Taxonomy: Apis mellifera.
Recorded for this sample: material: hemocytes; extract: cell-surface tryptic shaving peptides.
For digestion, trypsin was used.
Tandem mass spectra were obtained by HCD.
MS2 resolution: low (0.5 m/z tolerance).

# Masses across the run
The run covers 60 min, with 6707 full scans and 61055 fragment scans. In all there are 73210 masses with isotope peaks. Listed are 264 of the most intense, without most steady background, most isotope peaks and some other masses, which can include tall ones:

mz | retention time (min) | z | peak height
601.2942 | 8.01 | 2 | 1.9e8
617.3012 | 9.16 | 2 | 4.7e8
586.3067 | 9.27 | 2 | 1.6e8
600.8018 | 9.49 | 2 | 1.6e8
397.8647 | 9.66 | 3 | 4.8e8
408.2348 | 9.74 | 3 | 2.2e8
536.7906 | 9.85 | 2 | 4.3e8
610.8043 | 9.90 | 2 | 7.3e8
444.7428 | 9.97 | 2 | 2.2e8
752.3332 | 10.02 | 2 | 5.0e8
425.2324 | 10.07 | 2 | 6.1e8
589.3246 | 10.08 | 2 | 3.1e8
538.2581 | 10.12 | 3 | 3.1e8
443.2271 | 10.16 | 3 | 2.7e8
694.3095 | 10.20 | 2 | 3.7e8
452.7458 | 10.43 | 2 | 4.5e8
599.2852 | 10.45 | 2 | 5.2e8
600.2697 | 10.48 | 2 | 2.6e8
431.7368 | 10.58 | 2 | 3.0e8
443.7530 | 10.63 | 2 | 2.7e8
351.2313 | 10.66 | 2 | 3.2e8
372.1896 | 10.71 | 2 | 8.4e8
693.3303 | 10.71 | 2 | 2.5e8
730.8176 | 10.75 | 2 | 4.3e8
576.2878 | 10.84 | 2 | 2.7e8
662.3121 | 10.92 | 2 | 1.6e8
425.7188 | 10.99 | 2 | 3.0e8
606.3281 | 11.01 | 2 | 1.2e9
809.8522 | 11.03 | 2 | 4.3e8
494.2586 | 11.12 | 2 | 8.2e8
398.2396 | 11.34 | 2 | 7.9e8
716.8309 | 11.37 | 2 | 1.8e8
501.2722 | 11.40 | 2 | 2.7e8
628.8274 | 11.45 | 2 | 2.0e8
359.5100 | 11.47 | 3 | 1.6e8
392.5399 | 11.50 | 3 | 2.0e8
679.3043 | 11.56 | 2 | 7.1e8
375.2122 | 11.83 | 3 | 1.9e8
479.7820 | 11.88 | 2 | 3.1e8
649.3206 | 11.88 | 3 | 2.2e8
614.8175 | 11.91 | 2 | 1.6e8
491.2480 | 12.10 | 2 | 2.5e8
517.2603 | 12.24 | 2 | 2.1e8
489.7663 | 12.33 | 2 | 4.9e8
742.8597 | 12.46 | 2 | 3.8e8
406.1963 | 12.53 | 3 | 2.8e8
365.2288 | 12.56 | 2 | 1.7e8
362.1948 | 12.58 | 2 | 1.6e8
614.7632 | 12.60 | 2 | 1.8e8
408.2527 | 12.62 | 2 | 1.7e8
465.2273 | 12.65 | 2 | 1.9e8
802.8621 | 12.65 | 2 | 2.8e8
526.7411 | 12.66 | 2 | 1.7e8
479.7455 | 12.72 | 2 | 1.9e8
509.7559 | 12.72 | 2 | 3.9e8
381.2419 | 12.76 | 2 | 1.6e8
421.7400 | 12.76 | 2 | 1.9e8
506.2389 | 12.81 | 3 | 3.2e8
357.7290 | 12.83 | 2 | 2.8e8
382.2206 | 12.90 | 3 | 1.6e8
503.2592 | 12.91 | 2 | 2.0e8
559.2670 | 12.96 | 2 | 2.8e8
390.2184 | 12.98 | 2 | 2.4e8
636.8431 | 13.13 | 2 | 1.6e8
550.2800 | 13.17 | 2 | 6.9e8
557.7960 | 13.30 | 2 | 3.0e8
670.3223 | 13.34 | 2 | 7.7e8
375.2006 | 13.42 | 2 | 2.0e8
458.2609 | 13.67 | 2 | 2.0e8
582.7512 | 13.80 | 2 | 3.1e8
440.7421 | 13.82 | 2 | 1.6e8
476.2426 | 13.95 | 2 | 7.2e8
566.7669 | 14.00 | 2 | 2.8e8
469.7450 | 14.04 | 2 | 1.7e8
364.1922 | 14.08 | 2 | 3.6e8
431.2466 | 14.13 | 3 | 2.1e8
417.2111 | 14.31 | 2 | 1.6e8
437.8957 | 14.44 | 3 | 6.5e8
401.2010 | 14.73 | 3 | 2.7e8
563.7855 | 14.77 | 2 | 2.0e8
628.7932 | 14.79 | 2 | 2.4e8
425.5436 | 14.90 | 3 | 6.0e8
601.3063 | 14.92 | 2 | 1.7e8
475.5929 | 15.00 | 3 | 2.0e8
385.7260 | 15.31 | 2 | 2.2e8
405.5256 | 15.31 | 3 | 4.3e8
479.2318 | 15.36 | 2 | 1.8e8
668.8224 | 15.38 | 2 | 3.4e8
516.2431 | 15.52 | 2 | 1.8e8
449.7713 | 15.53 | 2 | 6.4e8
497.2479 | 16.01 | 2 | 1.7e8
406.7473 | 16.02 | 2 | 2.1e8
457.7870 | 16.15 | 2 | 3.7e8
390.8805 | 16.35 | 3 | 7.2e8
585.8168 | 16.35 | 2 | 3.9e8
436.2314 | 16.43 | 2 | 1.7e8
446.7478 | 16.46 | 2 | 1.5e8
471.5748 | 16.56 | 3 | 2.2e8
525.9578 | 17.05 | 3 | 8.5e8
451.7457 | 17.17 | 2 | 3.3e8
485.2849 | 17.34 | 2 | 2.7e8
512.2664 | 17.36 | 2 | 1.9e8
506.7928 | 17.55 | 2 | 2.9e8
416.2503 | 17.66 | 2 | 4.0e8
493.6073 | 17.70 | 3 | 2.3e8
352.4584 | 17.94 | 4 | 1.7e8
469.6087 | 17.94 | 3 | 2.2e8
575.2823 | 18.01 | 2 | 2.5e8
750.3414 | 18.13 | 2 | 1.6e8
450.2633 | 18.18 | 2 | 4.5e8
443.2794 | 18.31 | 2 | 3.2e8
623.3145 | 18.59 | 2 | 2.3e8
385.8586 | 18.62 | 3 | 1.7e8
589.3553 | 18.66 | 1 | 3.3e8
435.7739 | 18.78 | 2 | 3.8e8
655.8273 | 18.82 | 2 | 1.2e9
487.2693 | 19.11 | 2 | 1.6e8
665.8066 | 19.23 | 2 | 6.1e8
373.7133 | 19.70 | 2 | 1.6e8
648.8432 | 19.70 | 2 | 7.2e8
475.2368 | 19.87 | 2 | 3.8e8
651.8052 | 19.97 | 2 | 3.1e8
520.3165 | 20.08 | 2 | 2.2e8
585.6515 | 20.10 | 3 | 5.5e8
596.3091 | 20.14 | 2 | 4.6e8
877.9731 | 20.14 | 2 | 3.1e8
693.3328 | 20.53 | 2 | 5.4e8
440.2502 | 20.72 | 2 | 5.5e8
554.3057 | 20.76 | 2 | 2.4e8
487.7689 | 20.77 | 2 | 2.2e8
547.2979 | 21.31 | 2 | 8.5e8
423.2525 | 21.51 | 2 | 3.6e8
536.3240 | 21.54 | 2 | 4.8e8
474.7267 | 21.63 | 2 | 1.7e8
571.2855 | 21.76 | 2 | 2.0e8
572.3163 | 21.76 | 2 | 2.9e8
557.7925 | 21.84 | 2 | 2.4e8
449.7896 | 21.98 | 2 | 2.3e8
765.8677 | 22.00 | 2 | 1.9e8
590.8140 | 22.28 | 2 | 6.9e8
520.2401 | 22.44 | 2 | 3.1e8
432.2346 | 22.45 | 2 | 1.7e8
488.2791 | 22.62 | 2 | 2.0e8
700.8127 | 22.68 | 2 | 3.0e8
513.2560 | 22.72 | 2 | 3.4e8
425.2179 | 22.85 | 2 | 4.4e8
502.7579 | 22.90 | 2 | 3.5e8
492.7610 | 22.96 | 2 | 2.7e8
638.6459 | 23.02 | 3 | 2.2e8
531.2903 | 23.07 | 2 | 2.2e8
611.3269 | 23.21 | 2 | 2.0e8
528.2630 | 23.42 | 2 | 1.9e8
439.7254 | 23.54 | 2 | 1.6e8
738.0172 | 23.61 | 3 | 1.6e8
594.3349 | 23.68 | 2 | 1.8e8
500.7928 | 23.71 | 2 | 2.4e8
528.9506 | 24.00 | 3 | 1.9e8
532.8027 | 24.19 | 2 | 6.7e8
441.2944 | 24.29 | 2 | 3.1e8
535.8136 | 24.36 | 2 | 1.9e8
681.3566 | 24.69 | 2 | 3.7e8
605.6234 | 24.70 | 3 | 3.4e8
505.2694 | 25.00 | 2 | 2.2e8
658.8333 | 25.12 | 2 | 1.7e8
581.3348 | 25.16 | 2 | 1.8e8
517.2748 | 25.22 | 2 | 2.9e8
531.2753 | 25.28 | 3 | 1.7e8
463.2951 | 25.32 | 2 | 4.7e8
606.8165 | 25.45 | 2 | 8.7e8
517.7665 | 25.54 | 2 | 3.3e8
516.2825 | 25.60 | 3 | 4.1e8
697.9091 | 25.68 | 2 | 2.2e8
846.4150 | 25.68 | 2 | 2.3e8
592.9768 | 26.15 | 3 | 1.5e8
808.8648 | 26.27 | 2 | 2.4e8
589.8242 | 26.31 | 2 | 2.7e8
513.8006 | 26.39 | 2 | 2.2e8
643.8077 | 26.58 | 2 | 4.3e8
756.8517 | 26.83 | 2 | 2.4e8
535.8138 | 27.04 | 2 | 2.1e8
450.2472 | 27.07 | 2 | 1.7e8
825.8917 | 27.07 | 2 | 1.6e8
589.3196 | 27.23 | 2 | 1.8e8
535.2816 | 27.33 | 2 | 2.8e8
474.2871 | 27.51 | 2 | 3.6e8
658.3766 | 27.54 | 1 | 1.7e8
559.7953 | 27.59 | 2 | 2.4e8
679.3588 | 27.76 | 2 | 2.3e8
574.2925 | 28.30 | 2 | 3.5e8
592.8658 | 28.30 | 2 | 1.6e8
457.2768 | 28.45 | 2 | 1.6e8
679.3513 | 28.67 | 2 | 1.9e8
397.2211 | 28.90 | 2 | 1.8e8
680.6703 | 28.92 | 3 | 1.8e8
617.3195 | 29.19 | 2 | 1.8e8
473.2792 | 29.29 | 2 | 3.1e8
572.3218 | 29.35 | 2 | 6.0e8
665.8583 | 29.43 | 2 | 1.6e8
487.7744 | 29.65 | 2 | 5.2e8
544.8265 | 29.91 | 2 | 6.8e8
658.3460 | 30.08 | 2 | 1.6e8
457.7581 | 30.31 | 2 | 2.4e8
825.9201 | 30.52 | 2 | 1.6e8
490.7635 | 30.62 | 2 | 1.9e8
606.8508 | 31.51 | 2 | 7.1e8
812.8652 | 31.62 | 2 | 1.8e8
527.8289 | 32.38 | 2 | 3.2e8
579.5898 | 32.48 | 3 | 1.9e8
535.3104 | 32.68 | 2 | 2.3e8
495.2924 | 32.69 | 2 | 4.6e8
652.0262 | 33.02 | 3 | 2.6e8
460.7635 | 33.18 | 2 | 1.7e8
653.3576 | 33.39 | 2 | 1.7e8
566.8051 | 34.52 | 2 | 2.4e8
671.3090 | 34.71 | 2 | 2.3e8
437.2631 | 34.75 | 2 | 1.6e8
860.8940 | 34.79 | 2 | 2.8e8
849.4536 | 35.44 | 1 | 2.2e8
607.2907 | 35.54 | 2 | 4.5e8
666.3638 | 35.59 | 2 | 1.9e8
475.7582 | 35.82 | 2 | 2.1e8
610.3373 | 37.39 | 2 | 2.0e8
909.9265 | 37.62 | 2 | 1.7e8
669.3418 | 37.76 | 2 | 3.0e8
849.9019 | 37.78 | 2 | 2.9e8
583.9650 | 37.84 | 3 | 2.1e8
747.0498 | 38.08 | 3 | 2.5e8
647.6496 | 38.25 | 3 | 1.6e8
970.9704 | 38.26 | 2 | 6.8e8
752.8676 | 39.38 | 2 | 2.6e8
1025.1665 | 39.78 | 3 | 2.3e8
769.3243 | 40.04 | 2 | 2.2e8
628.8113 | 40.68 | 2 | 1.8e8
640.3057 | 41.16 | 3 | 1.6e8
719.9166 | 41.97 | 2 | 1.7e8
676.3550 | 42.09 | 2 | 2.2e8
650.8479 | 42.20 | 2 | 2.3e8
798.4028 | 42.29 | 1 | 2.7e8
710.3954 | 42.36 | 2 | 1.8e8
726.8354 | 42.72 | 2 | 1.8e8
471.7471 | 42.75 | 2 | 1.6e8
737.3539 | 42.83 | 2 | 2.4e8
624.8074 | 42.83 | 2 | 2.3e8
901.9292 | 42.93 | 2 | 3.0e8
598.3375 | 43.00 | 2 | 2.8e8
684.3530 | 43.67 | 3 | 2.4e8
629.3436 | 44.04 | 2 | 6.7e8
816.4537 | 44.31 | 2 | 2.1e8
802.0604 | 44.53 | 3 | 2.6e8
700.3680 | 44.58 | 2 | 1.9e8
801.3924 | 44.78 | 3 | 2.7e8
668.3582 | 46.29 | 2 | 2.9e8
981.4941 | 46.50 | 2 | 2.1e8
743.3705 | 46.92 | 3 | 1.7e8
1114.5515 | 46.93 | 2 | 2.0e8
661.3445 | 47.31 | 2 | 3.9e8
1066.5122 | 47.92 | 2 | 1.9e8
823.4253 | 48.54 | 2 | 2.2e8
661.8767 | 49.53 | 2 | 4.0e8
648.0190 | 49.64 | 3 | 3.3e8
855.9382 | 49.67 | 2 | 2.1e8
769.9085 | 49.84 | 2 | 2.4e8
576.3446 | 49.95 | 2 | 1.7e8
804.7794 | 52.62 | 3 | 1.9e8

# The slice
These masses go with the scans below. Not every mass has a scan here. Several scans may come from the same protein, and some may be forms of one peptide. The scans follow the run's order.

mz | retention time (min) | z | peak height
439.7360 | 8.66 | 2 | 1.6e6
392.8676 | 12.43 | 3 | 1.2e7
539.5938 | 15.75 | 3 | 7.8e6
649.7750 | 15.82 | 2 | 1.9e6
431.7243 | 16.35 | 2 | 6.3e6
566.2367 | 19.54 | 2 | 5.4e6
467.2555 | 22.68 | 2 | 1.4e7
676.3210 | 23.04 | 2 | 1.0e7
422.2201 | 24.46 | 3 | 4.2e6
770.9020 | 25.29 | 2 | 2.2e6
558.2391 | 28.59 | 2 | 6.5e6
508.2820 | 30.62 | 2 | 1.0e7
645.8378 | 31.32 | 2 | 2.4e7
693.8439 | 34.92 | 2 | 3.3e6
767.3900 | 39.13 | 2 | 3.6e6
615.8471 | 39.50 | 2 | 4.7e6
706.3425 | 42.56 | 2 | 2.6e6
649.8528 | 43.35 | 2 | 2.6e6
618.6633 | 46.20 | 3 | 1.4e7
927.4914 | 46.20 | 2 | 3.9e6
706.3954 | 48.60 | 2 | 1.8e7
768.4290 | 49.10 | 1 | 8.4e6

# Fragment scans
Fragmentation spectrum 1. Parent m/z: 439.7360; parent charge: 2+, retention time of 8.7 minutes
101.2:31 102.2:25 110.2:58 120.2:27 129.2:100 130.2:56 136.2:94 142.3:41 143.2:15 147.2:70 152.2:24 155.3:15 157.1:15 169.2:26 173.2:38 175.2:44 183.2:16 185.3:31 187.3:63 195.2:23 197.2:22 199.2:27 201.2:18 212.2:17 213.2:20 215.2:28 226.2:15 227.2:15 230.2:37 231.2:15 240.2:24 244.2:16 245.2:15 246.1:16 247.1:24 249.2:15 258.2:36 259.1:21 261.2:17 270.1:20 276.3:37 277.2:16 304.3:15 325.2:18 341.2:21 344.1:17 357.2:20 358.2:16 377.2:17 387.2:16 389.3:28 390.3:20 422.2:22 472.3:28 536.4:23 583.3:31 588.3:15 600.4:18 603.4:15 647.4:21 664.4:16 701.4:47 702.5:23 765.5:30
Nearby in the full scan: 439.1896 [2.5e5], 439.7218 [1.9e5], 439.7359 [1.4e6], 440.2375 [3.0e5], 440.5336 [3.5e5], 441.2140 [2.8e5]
Labelled peaks: 147.2 (y1 +K), 276.3 (y2 +E), 389.3 (y3 +L), 536.4 (y4 +M[Oxidation]), 664.4 (y5 +Q), 765.5 (y6 +T), 215.2 (b2 +LT), 603.4 (b5 +QM[Oxidation]L), 129.2 (y1-H2O), 647.4 (y5-NH3), 197.2 (b2-H2O), 325.2 (b3-H2O), 472.3 (b4-H2O), 187.3 (a2)
ID: LTQM[Oxidation]LEK
ID confidence: confident, 99%
Alternatives: n/a

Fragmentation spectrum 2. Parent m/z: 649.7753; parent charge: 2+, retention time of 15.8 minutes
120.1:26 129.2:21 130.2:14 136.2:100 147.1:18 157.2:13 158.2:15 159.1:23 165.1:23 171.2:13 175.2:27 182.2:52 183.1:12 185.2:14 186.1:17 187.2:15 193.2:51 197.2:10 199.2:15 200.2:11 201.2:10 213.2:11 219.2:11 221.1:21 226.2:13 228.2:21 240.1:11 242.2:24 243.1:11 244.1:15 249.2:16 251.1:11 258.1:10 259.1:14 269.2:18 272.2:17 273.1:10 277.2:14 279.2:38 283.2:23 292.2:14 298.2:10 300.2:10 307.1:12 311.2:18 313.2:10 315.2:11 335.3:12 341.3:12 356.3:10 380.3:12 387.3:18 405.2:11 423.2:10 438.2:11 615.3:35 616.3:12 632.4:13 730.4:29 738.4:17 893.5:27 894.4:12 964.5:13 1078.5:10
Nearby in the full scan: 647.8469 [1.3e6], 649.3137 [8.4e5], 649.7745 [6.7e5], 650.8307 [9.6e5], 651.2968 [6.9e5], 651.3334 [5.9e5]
Labelled peaks: 175.2 (y1 +R), 615.3 (y4 +YYN), 730.4 (y5 +D), 893.5 (y6 +Y), 964.5 (y7 +A), 1078.5 (y8 +N), 221.1 (b2 +GY), 335.3 (b3 +N), 157.2 (y1-H2O), 158.2 (y1-NH3), 272.2 (y2-NH3), 193.2 (a2), 307.1 (a3), 136.2 (immonium Y), 616.3 (y4 iso1), 894.4 (y6 iso1)
ID: GYNAYDYYNR
ID confidence: confident, 99%
Alternatives: n/a

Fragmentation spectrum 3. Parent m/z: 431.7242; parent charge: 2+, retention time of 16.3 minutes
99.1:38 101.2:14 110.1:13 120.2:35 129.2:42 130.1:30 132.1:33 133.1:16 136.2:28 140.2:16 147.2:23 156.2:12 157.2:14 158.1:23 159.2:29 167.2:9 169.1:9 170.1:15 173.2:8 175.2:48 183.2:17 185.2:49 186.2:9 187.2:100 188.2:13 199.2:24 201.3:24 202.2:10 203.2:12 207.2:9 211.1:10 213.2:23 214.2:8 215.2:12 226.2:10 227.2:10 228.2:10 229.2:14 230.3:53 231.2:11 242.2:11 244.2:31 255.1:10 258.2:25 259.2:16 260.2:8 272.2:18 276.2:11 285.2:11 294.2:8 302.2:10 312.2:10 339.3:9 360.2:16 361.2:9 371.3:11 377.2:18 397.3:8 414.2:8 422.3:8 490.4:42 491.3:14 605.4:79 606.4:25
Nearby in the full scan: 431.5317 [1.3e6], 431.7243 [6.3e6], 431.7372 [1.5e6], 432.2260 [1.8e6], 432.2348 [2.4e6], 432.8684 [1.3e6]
Labelled peaks: 175.2 (y1 +R), 276.2 (y2 +T), 377.2 (y3 +T), 490.4 (y4 +I), 605.4 (y5 +D), 258.2 (b2 +AW), 157.2 (y1-H2O), 158.1 (y1-NH3), 360.2 (y3-NH3), 230.3 (a2), 159.2 (immonium W), 491.3 (y4 iso1), 606.4 (y5 iso1)
ID: AWDITTR
ID confidence: fairly confident, 90%
Alternatives: n/a

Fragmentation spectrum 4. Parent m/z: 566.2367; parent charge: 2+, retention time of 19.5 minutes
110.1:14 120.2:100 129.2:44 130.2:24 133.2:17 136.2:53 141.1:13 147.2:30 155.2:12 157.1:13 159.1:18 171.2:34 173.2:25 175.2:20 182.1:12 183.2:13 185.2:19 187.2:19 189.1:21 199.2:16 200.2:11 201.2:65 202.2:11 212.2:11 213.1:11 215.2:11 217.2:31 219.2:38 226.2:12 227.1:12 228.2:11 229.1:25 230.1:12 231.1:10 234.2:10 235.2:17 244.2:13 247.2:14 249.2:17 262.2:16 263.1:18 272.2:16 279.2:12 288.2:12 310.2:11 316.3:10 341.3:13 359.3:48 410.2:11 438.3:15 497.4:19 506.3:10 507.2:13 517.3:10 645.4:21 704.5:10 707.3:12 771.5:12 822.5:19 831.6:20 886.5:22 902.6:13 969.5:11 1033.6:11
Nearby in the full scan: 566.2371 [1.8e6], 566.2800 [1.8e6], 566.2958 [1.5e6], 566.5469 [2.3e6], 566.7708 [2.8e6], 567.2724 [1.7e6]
Labelled peaks: 147.2 (y1 +K), 262.2 (y2 +D), 359.3 (y3 +P), 506.3 (y4 +F), 217.2 (b2 +TD), 129.2 (y1-H2O), 244.2 (y2-H2O), 341.3 (y3-H2O), 199.2 (b2-H2O), 189.1 (a2), 120.2 (immonium F)
ID: TDFDM[Oxidation]FPDK
ID confidence: confident, 99%
Alternatives: n/a

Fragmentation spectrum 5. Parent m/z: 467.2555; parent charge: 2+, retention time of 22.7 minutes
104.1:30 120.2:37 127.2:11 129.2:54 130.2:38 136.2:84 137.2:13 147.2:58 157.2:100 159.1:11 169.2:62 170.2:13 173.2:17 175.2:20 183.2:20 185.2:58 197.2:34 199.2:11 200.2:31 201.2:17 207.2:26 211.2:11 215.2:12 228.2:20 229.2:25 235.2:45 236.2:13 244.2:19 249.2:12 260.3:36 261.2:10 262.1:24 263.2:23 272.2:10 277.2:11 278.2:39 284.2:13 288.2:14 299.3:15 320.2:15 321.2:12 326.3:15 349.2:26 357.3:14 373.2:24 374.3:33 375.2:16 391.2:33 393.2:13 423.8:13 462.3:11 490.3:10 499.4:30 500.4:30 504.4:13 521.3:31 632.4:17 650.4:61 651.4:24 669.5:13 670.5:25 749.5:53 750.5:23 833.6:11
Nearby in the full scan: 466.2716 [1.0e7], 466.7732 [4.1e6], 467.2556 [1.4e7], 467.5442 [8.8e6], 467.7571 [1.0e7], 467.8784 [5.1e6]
Labelled peaks: 147.2 (y1 +K), 260.3 (y2 +L), 374.3 (y3 +N), 521.3 (y4 +F), 650.4 (y5 +E), 749.5 (y6 +V), 423.8 (y7++ +P), 185.2 (b2 +SP), 284.2 (b3 +V), 129.2 (y1-H2O), 357.3 (y3-NH3), 504.4 (y4-NH3), 632.4 (y5-H2O), 157.2 (a2), 120.2 (immonium F), 651.4 (y5 iso1), 750.5 (y6 iso1)
ID: SPVEFNLK
ID confidence: confident, 99%
Alternatives: n/a

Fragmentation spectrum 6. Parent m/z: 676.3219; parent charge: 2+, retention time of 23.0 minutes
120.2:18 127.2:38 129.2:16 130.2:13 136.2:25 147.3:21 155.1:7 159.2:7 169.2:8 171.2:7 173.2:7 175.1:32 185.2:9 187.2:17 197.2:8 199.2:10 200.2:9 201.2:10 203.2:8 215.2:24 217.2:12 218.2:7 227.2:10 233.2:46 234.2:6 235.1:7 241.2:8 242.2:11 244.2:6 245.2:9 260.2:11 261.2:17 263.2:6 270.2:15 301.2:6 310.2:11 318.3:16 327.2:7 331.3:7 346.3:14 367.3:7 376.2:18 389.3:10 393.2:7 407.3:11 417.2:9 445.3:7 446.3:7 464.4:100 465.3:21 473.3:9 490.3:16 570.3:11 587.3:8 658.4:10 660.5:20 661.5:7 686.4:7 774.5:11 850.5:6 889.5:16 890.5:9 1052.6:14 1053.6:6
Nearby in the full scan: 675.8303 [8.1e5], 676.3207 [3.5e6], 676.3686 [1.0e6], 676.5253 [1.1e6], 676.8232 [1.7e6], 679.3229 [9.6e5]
Labelled peaks: 147.3 (y1 +K), 310.2 (y2 +Y), 367.3 (y3 +G), 464.4 (y4 +P), 660.5 (y6 +PV), 774.5 (y7 +N), 889.5 (y8 +D), 1052.6 (y9 +Y), 203.2 (b2 +AM), 129.2 (y1-H2O), 185.2 (b2-H2O), 175.1 (a2), 136.2 (immonium Y), 465.3 (y4 iso1), 661.5 (y6 iso1), 890.5 (y8 iso1), 1053.6 (y9 iso1)
ID: AMPYDNPVPGYK
ID confidence: confident, 99%
Alternatives: n/a

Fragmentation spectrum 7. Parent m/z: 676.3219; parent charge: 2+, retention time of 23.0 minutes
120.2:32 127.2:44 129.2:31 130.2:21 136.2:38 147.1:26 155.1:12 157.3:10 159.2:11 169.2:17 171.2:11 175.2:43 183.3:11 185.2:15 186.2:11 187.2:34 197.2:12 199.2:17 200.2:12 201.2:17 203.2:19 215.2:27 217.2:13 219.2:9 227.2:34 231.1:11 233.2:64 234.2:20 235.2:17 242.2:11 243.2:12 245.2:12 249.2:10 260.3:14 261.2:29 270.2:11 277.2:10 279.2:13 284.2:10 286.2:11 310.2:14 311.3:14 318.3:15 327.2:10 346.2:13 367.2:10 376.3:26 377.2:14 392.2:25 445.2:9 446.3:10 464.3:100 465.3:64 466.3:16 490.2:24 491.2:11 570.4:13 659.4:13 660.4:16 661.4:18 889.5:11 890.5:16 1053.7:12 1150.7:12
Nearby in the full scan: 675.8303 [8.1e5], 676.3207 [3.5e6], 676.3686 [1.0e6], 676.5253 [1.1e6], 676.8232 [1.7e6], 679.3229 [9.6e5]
Same precursor as scan 6 and at about the same time. The peaks in common include that scan's b2, y1, y2, y3, y4, y6 and y8.
Labelled peaks: 147.1 (y1 +K), 310.2 (y2 +Y), 367.2 (y3 +G), 464.3 (y4 +P), 660.4 (y6 +PV), 889.5 (y8 +DN), 203.2 (b2 +AM), 129.2 (y1-H2O), 185.2 (b2-H2O), 445.2 (b4-H2O), 175.2 (a2), 136.2 (immonium Y)
ID: AMPYDNPVPGYK
ID confidence: confident, 99%
Alternatives: n/a

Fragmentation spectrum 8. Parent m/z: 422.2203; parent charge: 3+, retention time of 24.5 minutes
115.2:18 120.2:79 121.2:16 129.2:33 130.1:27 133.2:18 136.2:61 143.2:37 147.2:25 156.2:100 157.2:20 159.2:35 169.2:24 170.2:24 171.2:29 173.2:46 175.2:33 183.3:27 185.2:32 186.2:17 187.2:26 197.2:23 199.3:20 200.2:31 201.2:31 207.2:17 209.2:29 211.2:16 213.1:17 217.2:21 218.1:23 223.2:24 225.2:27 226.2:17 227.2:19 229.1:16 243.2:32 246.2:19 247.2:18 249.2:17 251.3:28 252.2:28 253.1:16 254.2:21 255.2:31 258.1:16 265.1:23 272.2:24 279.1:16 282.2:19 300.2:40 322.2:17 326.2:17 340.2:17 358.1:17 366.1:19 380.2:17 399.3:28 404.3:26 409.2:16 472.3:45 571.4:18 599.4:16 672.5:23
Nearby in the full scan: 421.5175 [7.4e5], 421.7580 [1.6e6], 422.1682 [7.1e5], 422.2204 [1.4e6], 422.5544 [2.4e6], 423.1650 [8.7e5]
Labelled peaks: 156.2 (y1 +H), 243.2 (y2 +S), 300.2 (y3 +G), 399.3 (y4 +V), 599.4 (y6 +SI), 225.2 (y2-H2O), 282.2 (y3-H2O)
ID: VNMAHLSIVGSH
ID confidence: doubtful, 35%
Alternatives: n/a

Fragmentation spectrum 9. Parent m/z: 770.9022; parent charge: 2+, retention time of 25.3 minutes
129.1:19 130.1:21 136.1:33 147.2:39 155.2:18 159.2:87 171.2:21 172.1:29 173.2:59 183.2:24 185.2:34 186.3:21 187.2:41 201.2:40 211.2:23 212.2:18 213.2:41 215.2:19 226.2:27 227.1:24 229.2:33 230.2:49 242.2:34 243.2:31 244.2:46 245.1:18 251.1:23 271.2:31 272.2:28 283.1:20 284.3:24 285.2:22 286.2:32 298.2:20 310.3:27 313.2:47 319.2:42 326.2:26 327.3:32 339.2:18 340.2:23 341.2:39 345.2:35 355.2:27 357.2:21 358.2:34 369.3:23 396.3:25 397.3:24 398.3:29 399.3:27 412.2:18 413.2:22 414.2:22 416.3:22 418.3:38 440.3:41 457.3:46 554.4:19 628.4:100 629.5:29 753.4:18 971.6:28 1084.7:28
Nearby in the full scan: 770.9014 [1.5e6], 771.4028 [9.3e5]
Labelled peaks: 147.2 (y1 +K), 319.2 (y3 +GD), 418.3 (y4 +V), 628.4 (y6 +PI), 971.6 (y9 +NND), 1084.7 (y10 +I), 187.2 (b2 +SV), 244.2 (b3 +G), 358.2 (b4 +N), 457.3 (b5 +V), 129.1 (y1-H2O), 130.1 (y1-NH3), 226.2 (b3-H2O), 340.2 (b4-H2O), 341.2 (b4-NH3), 440.3 (b5-NH3), 159.2 (a2), 629.5 (y6 iso1)
ID: SVGNVINNDPIVGDK
ID confidence: confident, 99%
Alternatives: n/a

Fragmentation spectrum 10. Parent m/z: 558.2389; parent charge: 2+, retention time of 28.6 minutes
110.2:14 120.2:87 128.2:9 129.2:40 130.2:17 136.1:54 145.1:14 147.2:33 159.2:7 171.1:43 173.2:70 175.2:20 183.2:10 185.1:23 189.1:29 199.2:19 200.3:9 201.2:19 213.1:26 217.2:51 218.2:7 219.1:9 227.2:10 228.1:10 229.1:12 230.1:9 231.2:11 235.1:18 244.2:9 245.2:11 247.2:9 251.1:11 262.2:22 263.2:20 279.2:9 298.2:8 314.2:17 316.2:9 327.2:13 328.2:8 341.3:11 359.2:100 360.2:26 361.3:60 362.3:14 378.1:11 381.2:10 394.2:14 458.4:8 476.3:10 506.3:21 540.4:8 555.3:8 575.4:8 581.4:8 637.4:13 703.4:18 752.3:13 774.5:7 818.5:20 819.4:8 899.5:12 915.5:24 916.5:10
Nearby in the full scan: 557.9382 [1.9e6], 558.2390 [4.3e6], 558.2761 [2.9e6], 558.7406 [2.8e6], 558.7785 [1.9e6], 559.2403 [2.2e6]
Compared with scan 4, the neutral mass is about 16.00 Da lighter. Shared peaks include scan 4's b2, y1, y2, y3 and y4.
Labelled peaks: 147.2 (y1 +K), 262.2 (y2 +D), 359.2 (y3 +P), 506.3 (y4 +F), 637.4 (y5 +M), 752.3 (y6 +D), 899.5 (y7 +F), 217.2 (b2 +TD), 129.2 (y1-H2O), 244.2 (y2-H2O), 199.2 (b2-H2O), 189.1 (a2), 120.2 (immonium F), 360.2 (y3 iso1)
ID: TDFDMFPDK
ID confidence: confident, 99%
Alternatives: n/a

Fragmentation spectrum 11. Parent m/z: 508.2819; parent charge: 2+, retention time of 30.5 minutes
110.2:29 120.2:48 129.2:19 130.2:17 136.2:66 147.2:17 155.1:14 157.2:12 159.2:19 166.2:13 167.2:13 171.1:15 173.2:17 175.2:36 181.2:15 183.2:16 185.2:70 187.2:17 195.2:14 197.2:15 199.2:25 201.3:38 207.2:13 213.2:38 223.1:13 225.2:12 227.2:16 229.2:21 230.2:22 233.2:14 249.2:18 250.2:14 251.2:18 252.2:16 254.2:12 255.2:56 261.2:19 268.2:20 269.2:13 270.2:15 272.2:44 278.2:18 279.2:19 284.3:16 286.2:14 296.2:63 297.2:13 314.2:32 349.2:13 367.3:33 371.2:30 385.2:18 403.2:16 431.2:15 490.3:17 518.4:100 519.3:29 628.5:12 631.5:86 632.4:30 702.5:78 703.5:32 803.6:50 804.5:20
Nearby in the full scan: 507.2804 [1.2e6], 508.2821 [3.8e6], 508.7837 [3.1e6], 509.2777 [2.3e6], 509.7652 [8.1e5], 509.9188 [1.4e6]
Labelled peaks: 175.2 (y1 +R), 272.2 (y2 +P), 371.2 (y3 +V), 518.4 (y4 +F), 631.5 (y5 +L), 702.5 (y6 +A), 803.6 (y7 +T), 213.2 (b2 +DP), 314.2 (b3 +T), 385.2 (b4 +A), 254.2 (y2-H2O), 195.2 (b2-H2O), 296.2 (b3-H2O), 367.3 (b4-H2O), 185.2 (a2), 286.2 (a3), 120.2 (immonium F), 519.3 (y4 iso1), 632.4 (y5 iso1), 703.5 (y6 iso1), 804.5 (y7 iso1)
ID: DPTALFVPR
ID confidence: confident, 99%
Alternatives: n/a

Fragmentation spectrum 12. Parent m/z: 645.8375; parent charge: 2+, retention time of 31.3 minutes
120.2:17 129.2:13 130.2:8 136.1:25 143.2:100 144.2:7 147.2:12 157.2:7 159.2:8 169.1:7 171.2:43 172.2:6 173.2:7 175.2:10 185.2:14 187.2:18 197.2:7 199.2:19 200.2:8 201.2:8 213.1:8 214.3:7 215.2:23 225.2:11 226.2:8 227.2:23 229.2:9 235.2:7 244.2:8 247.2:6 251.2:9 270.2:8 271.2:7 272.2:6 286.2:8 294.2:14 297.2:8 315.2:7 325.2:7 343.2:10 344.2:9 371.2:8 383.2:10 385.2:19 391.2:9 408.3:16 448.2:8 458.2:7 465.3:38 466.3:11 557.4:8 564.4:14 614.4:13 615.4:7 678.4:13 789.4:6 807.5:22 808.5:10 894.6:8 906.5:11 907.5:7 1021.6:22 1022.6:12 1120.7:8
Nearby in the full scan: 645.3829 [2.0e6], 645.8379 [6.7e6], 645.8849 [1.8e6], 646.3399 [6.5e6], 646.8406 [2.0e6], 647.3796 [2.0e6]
Labelled peaks: 147.2 (y1 +K), 294.2 (y2 +F), 408.3 (y3 +N), 465.3 (y4 +G), 564.4 (y5 +V), 678.4 (y6 +N), 807.5 (y7 +E), 906.5 (y8 +V), 1021.6 (y9 +D), 1120.7 (y10 +V), 171.2 (b2 +GI), 270.2 (b3 +V), 385.2 (b4 +D), 129.2 (y1-H2O), 391.2 (y3-NH3), 448.2 (y4-NH3), 789.4 (y7-H2O), 143.2 (a2), 120.2 (immonium F), 907.5 (y8 iso1), 1022.6 (y9 iso1)
ID: GIVDVENVGNFK
ID confidence: confident, 99%
Alternatives: n/a

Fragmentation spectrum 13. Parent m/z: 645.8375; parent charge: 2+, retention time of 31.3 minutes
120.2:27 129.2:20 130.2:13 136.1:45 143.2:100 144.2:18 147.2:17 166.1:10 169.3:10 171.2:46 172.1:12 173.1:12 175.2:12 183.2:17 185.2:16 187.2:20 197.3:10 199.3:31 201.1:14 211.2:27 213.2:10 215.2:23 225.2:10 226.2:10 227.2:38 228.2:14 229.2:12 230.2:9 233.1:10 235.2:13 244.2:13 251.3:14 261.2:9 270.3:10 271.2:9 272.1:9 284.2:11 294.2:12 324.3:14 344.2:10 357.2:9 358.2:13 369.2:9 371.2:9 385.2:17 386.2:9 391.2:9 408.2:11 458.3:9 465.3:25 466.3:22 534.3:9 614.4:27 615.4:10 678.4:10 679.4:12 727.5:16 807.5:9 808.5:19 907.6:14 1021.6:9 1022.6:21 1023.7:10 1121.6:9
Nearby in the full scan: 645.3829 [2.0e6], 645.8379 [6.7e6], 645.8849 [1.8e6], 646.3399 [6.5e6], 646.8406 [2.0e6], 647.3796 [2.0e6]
The same precursor as scan 12 and at about the same time. Shared peaks include that scan's b4, y1, y2, y3, y4, y6, y7 and y9.
Labelled peaks: 147.2 (y1 +K), 294.2 (y2 +F), 408.2 (y3 +N), 465.3 (y4 +G), 678.4 (y6 +NV), 807.5 (y7 +E), 1021.6 (y9 +DV), 171.2 (b2 +GI), 270.3 (b3 +V), 385.2 (b4 +D), 727.5 (b7 +VEN), 129.2 (y1-H2O), 391.2 (y3-NH3), 808.5 (b8-H2O), 143.2 (a2), 120.2 (immonium F)
ID: GIVDVENVGNFK
ID confidence: confident, 99%
Alternatives: n/a

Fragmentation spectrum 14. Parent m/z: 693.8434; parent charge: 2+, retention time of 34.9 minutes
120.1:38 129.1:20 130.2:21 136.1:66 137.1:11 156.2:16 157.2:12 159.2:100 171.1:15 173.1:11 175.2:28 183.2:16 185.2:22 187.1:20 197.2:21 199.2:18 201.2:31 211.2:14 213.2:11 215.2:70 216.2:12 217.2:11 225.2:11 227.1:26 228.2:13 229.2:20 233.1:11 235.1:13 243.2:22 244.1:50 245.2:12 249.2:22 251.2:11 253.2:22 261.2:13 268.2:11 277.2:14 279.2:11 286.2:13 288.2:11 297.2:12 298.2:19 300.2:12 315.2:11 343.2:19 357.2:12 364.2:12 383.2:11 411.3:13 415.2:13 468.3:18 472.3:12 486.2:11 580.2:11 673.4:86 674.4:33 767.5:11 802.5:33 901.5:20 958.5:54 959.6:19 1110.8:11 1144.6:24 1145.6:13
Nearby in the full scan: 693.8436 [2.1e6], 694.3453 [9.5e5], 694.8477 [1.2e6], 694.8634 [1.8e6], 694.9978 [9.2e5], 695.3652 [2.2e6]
Labelled peaks: 175.2 (y1 +R), 673.4 (y5), 802.5 (y6 +E), 901.5 (y7 +V), 958.5 (y8 +G), 1144.6 (y9 +W), 243.2 (b2 +EI), 486.2 (b4 +WG), 286.2 (y2-NH3), 472.3 (y3-NH3), 225.2 (b2-H2O), 411.3 (b3-H2O), 468.3 (b4-H2O), 215.2 (a2), 159.2 (immonium W), 674.4 (y5 iso1), 959.6 (y8 iso1), 1145.6 (y9 iso1)
ID: EIWGVEPSWQR
ID confidence: confident, 99%
Alternatives: n/a

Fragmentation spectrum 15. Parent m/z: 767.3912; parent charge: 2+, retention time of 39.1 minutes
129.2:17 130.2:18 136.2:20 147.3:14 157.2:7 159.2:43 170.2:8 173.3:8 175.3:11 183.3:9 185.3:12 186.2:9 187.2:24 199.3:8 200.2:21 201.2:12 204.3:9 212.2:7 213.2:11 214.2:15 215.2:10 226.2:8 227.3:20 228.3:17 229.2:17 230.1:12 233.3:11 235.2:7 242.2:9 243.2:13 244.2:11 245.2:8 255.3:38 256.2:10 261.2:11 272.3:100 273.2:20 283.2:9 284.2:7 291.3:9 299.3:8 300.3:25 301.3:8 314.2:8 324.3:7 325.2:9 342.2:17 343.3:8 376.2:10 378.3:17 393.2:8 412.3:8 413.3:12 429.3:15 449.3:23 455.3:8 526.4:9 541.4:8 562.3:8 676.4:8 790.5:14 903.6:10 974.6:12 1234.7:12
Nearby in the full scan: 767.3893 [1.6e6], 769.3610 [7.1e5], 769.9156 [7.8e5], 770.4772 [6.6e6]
Labelled peaks: 147.3 (y1 +K), 204.3 (y2 +G), 291.3 (y3 +S), 378.3 (y4 +S), 449.3 (y5 +A), 562.3 (y6 +I), 676.4 (y7 +N), 790.5 (y8 +N), 903.6 (y9 +I), 974.6 (y10 +A), 1234.7 (y12 +EM), 300.3 (b2 +WI), 429.3 (b3 +E), 129.2 (y1-H2O), 187.2 (y2-NH3), 412.3 (b3-NH3), 272.3 (a2)
ID: WIEMAINNIASSGK
ID confidence: confident, 99%
Alternatives: n/a

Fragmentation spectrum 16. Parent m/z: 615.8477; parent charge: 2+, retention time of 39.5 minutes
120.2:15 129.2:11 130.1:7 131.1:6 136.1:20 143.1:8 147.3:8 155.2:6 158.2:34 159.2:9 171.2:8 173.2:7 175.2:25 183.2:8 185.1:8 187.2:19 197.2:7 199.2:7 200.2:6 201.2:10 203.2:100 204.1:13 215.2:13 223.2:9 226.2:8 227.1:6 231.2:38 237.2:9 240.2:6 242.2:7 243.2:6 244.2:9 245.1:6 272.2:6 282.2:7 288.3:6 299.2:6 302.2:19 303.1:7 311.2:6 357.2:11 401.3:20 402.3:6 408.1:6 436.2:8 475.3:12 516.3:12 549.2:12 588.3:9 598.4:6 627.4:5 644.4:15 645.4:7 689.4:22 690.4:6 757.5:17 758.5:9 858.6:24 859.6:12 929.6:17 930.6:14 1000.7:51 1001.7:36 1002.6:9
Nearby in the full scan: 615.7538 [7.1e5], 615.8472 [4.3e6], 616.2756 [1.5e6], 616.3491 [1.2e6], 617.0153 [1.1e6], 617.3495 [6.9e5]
Labelled peaks: 175.2 (y1 +R), 288.3 (y2 +I), 401.3 (y3 +I), 516.3 (y4 +D), 644.4 (y5 +Q), 757.5 (y6 +L), 858.6 (y7 +T), 929.6 (y8 +A), 1000.7 (y9 +A), 231.2 (b2 +MV), 302.2 (b3 +A), 158.2 (y1-NH3), 627.4 (y5-NH3), 203.2 (a2), 402.3 (y3 iso1), 645.4 (y5 iso1), 758.5 (y6 iso1), 859.6 (y7 iso1), 1001.7 (y9 iso1)
ID: MVAATLQDIIR
ID confidence: confident, 99%
Alternatives: n/a

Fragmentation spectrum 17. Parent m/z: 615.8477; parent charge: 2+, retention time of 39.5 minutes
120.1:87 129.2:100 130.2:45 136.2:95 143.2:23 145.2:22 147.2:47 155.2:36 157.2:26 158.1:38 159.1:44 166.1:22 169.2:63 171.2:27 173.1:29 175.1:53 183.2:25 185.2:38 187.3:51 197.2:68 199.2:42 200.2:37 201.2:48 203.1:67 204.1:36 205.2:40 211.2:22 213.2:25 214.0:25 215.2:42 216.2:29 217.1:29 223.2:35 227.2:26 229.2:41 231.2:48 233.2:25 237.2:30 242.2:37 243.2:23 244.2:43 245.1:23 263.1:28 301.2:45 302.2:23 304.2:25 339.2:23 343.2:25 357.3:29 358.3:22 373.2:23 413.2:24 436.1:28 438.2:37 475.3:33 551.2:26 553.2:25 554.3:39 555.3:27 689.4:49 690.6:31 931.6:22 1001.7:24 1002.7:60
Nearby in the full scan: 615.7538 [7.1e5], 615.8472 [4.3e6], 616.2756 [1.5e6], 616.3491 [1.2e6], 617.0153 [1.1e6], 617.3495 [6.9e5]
Labelled peaks: 175.1 (y1 +R), 231.2 (b2 +MV), 373.2 (b4 +AA), 157.2 (y1-H2O), 213.2 (b2-H2O), 203.1 (a2)
ID: MVAATLQDIIR
ID confidence: doubtful, 35%
Alternatives: EARILNSTTPK as its M+1 isotope [doubtful, 10%]
More than one sequence is compatible with the scan.

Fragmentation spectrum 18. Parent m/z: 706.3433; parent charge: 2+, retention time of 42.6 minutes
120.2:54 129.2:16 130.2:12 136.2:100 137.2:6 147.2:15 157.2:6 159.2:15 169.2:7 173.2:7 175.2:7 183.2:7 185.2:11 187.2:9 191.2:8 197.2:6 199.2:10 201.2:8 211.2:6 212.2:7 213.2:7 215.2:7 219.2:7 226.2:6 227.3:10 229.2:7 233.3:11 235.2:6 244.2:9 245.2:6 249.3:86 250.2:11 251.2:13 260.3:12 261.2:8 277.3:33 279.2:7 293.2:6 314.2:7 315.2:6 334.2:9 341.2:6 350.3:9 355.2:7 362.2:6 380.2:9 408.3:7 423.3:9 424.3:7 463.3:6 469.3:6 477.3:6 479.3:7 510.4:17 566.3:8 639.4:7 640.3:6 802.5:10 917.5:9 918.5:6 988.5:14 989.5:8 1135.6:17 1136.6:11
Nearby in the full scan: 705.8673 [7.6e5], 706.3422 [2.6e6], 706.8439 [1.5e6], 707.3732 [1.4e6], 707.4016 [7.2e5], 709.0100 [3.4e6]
Labelled peaks: 147.2 (y1 +K), 260.3 (y2 +I), 423.3 (y3 +Y), 510.4 (y4 +S), 639.4 (y5 +E), 802.5 (y6 +Y), 917.5 (y7 +D), 988.5 (y8 +A), 1135.6 (y9 +F), 277.3 (b2 +YL), 424.3 (b3 +F), 129.2 (y1-H2O), 477.3 (b4-H2O), 249.3 (a2), 120.2 (immonium F), 918.5 (y7 iso1), 1136.6 (y9 iso1)
ID: YLFADYESYIK
ID confidence: confident, 99%
Alternatives: n/a

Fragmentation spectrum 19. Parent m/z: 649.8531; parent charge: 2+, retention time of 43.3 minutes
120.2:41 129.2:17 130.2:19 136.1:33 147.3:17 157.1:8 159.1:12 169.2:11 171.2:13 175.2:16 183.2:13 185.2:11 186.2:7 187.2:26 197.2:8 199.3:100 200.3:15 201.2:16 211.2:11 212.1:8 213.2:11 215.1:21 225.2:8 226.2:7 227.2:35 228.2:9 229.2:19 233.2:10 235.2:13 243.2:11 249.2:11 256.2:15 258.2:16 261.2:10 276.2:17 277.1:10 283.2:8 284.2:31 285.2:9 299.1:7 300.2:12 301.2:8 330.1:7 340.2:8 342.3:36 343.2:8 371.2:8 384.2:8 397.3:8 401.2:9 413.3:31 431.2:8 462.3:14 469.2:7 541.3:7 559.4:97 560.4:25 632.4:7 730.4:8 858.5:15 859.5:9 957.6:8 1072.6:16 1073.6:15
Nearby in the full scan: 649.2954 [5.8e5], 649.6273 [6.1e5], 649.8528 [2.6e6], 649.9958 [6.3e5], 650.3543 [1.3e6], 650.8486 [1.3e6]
Labelled peaks: 147.3 (y1 +K), 276.2 (y2 +E), 462.3 (y3 +W), 559.4 (y4 +P), 858.5 (y7 +EGL), 957.6 (y8 +V), 1072.6 (y9 +D), 227.2 (b2 +LI), 342.3 (b3 +D), 129.2 (y1-H2O), 130.2 (y1-NH3), 258.2 (y2-H2O), 541.3 (y4-H2O), 199.3 (a2), 413.3 (a4), 159.1 (immonium W), 560.4 (y4 iso1), 859.5 (y7 iso1)
ID: LIDVEGLPWEK
ID confidence: confident, 99%
Alternatives: n/a

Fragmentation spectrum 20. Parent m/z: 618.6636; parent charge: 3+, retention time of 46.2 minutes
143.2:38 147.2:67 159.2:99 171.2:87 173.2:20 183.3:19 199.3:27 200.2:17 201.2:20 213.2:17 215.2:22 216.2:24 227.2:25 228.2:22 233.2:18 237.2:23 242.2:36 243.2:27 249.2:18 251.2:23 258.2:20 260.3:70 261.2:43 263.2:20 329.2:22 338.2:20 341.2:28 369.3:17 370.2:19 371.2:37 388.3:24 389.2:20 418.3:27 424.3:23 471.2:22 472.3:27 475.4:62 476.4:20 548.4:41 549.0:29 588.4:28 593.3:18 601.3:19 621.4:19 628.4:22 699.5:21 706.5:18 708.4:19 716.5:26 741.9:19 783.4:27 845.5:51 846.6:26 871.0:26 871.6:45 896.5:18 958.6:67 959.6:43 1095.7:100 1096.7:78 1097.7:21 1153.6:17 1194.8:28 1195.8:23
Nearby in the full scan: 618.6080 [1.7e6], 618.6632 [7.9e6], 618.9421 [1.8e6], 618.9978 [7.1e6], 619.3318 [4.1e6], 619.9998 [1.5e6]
Labelled peaks: 147.2 (y1 +K), 260.3 (y2 +L), 388.3 (y3 +Q), 475.4 (y4 +S), 588.4 (y5 +L), 716.5 (y6 +Q), 845.5 (y7 +E), 958.6 (y8 +L), 1095.7 (y9 +H), 548.4 (y9++), 1194.8 (y10 +V), 871.0 (y15++), 171.2 (b2 +IG), 258.2 (b3 +S), 896.5 (b8), 242.2 (y2-H2O), 699.5 (y6-NH3), 143.2 (a2), 159.2 (immonium W), 476.4 (y4 iso1), 846.6 (y7 iso1), 959.6 (y8 iso1), 1096.7 (y9 iso1), 1195.8 (y10 iso1)
ID: IGSDWTVHLEQLSQLK
ID confidence: confident, 99%
Alternatives: n/a

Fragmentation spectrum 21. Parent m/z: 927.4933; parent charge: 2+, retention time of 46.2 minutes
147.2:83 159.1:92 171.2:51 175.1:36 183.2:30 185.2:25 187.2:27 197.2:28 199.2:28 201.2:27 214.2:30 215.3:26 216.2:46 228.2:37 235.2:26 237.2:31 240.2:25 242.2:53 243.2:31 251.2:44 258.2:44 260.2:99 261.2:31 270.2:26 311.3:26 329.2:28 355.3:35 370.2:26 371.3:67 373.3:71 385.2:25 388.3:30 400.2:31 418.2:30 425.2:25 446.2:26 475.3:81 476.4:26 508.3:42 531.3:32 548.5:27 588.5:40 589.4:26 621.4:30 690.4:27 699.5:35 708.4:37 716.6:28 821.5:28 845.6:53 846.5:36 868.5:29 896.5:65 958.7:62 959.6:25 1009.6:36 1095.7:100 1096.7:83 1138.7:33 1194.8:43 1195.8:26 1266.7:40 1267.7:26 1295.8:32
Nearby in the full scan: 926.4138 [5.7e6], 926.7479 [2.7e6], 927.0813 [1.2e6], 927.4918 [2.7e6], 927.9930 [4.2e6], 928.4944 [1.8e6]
The same neutral mass as scan 20, in a different charge state and at about the same time. The peaks in common include that scan's y4, y5, y6, y7, y8, y9, y9++ and y10.
Labelled peaks: 147.2 (y1 +K), 260.2 (y2 +L), 388.3 (y3 +Q), 475.3 (y4 +S), 588.5 (y5 +L), 716.6 (y6 +Q), 845.6 (y7 +E), 958.7 (y8 +L), 1095.7 (y9 +H), 548.5 (y9++), 1194.8 (y10 +V), 1295.8 (y11 +T), 171.2 (b2 +IG), 258.2 (b3 +S), 373.3 (b4 +D), 896.5 (b8), 1009.6 (b9 +L), 1138.7 (b10 +E), 1266.7 (b11 +Q), 690.4 (b12++ +L), 242.2 (y2-H2O), 240.2 (b3-H2O), 355.3 (b4-H2O), 531.3 (a5), 868.5 (a8), 159.1 (immonium W), 476.4 (y4 iso1), 846.5 (y7 iso1), 959.6 (y8 iso1), 1096.7 (y9 iso1), 1195.8 (y10 iso1), 1267.7 (b11 iso1)
ID: IGSDWTVHLEQLSQLK
ID confidence: confident, 99%
Alternatives: n/a

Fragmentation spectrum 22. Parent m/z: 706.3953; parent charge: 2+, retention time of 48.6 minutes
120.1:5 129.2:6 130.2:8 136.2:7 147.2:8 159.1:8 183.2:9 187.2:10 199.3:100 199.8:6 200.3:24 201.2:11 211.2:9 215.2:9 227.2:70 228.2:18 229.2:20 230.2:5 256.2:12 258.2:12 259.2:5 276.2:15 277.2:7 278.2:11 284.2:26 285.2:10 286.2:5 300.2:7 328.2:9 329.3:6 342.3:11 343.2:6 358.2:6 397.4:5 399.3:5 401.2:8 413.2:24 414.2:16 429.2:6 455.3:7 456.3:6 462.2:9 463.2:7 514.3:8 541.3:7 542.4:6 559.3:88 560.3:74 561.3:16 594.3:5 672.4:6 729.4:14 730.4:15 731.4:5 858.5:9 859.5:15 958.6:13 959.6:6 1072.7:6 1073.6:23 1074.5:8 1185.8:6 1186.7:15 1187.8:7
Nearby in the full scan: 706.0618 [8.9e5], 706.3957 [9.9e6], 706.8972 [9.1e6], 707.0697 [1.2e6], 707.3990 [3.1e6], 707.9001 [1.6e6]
Against scan 19, this peptide measures about 113.08 Da heavier. The peaks in common include that scan's b2, y1, y2, y3, y4, y7 and y9. Shifted by that mass: scan 19's b3 to 455.3 (b4 here).
Labelled peaks: 147.2 (y1 +K), 276.2 (y2 +E), 462.2 (y3 +W), 559.3 (y4 +P), 672.4 (y5 +L), 729.4 (y6 +G), 858.5 (y7 +E), 1072.7 (y9 +DV), 1185.8 (y10 +I), 227.2 (b2 +IL), 455.3 (b4 +ID), 129.2 (y1-H2O), 130.2 (y1-NH3), 258.2 (y2-H2O), 541.3 (y4-H2O), 199.3 (a2), 159.1 (immonium W)
ID: ILIDVEGLPWEK
ID confidence: confident, 99%
Alternatives: n/a

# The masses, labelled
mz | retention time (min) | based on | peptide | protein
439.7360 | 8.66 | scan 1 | LTQM[Oxidation]LEK | Alpha-1,4 glucan phosphorylase (A0A7M7GQ45)
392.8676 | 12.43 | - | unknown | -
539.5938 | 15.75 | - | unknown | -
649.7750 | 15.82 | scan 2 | GYNAYDYYNR | Alpha-1,4 glucan phosphorylase (A0A7M7GQ45)
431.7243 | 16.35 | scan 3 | AWDITTR | Alpha-1,4 glucan phosphorylase (A0A7M7GQ45)
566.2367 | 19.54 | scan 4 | TDFDM[Oxidation]FPDK | Alpha-1,4 glucan phosphorylase (A0A7M7GQ45)
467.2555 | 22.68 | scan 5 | SPVEFNLK | Alpha-1,4 glucan phosphorylase (A0A7M7GQ45)
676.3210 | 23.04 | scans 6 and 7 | AMPYDNPVPGYK | Alpha-1,4 glucan phosphorylase (A0A7M7GQ45)
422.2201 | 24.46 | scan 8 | VNMAHLSIVGSH (only a guess) | Alpha-1,4 glucan phosphorylase (A0A7M7GQ45), if the peptide is right
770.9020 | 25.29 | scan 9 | SVGNVINNDPIVGDK | Alpha-1,4 glucan phosphorylase (A0A7M7GQ45)
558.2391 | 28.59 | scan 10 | TDFDMFPDK | Alpha-1,4 glucan phosphorylase (A0A7M7GQ45)
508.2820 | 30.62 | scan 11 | DPTALFVPR | Alpha-1,4 glucan phosphorylase (A0A7M7GQ45)
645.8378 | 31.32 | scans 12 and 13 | GIVDVENVGNFK | Alpha-1,4 glucan phosphorylase (A0A7M7GQ45)
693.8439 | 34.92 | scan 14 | EIWGVEPSWQR | Alpha-1,4 glucan phosphorylase (A0A7M7GQ45)
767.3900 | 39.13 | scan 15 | WIEMAINNIASSGK | Alpha-1,4 glucan phosphorylase (A0A7M7GQ45)
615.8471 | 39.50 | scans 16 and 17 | MVAATLQDIIR | Alpha-1,4 glucan phosphorylase (A0A7M7GQ45)
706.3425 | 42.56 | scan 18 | YLFADYESYIK | Alpha-1,4 glucan phosphorylase (A0A7M7GQ45)
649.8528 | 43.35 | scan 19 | LIDVEGLPWEK | Alpha-1,4 glucan phosphorylase (A0A7M7GQ45)
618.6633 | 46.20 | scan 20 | IGSDWTVHLEQLSQLK | Alpha-1,4 glucan phosphorylase (A0A7M7GQ45)
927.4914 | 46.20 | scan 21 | IGSDWTVHLEQLSQLK | Alpha-1,4 glucan phosphorylase (A0A7M7GQ45)
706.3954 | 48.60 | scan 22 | ILIDVEGLPWEK | Alpha-1,4 glucan phosphorylase (A0A7M7GQ45)
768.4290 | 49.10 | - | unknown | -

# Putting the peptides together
- Scans 1, 2, 3, 4, 5, 6, 7, 9, 10, 11, 12, 13, 14, 15, 16, 18, 19, 20, 21 and 22: 16 peptides of Alpha-1,4 glucan phosphorylase (409267, A0A7M7GQ45). These scans cover residues 18-29, 224-235, 249-256, 300-310, 325-333, 353-371, 508-523, 546-552, 594-602, 626-640, 726-735, 773-783, 798-811 and 824-834 of its 844 residues. Scans 8 and 17 may belong here too.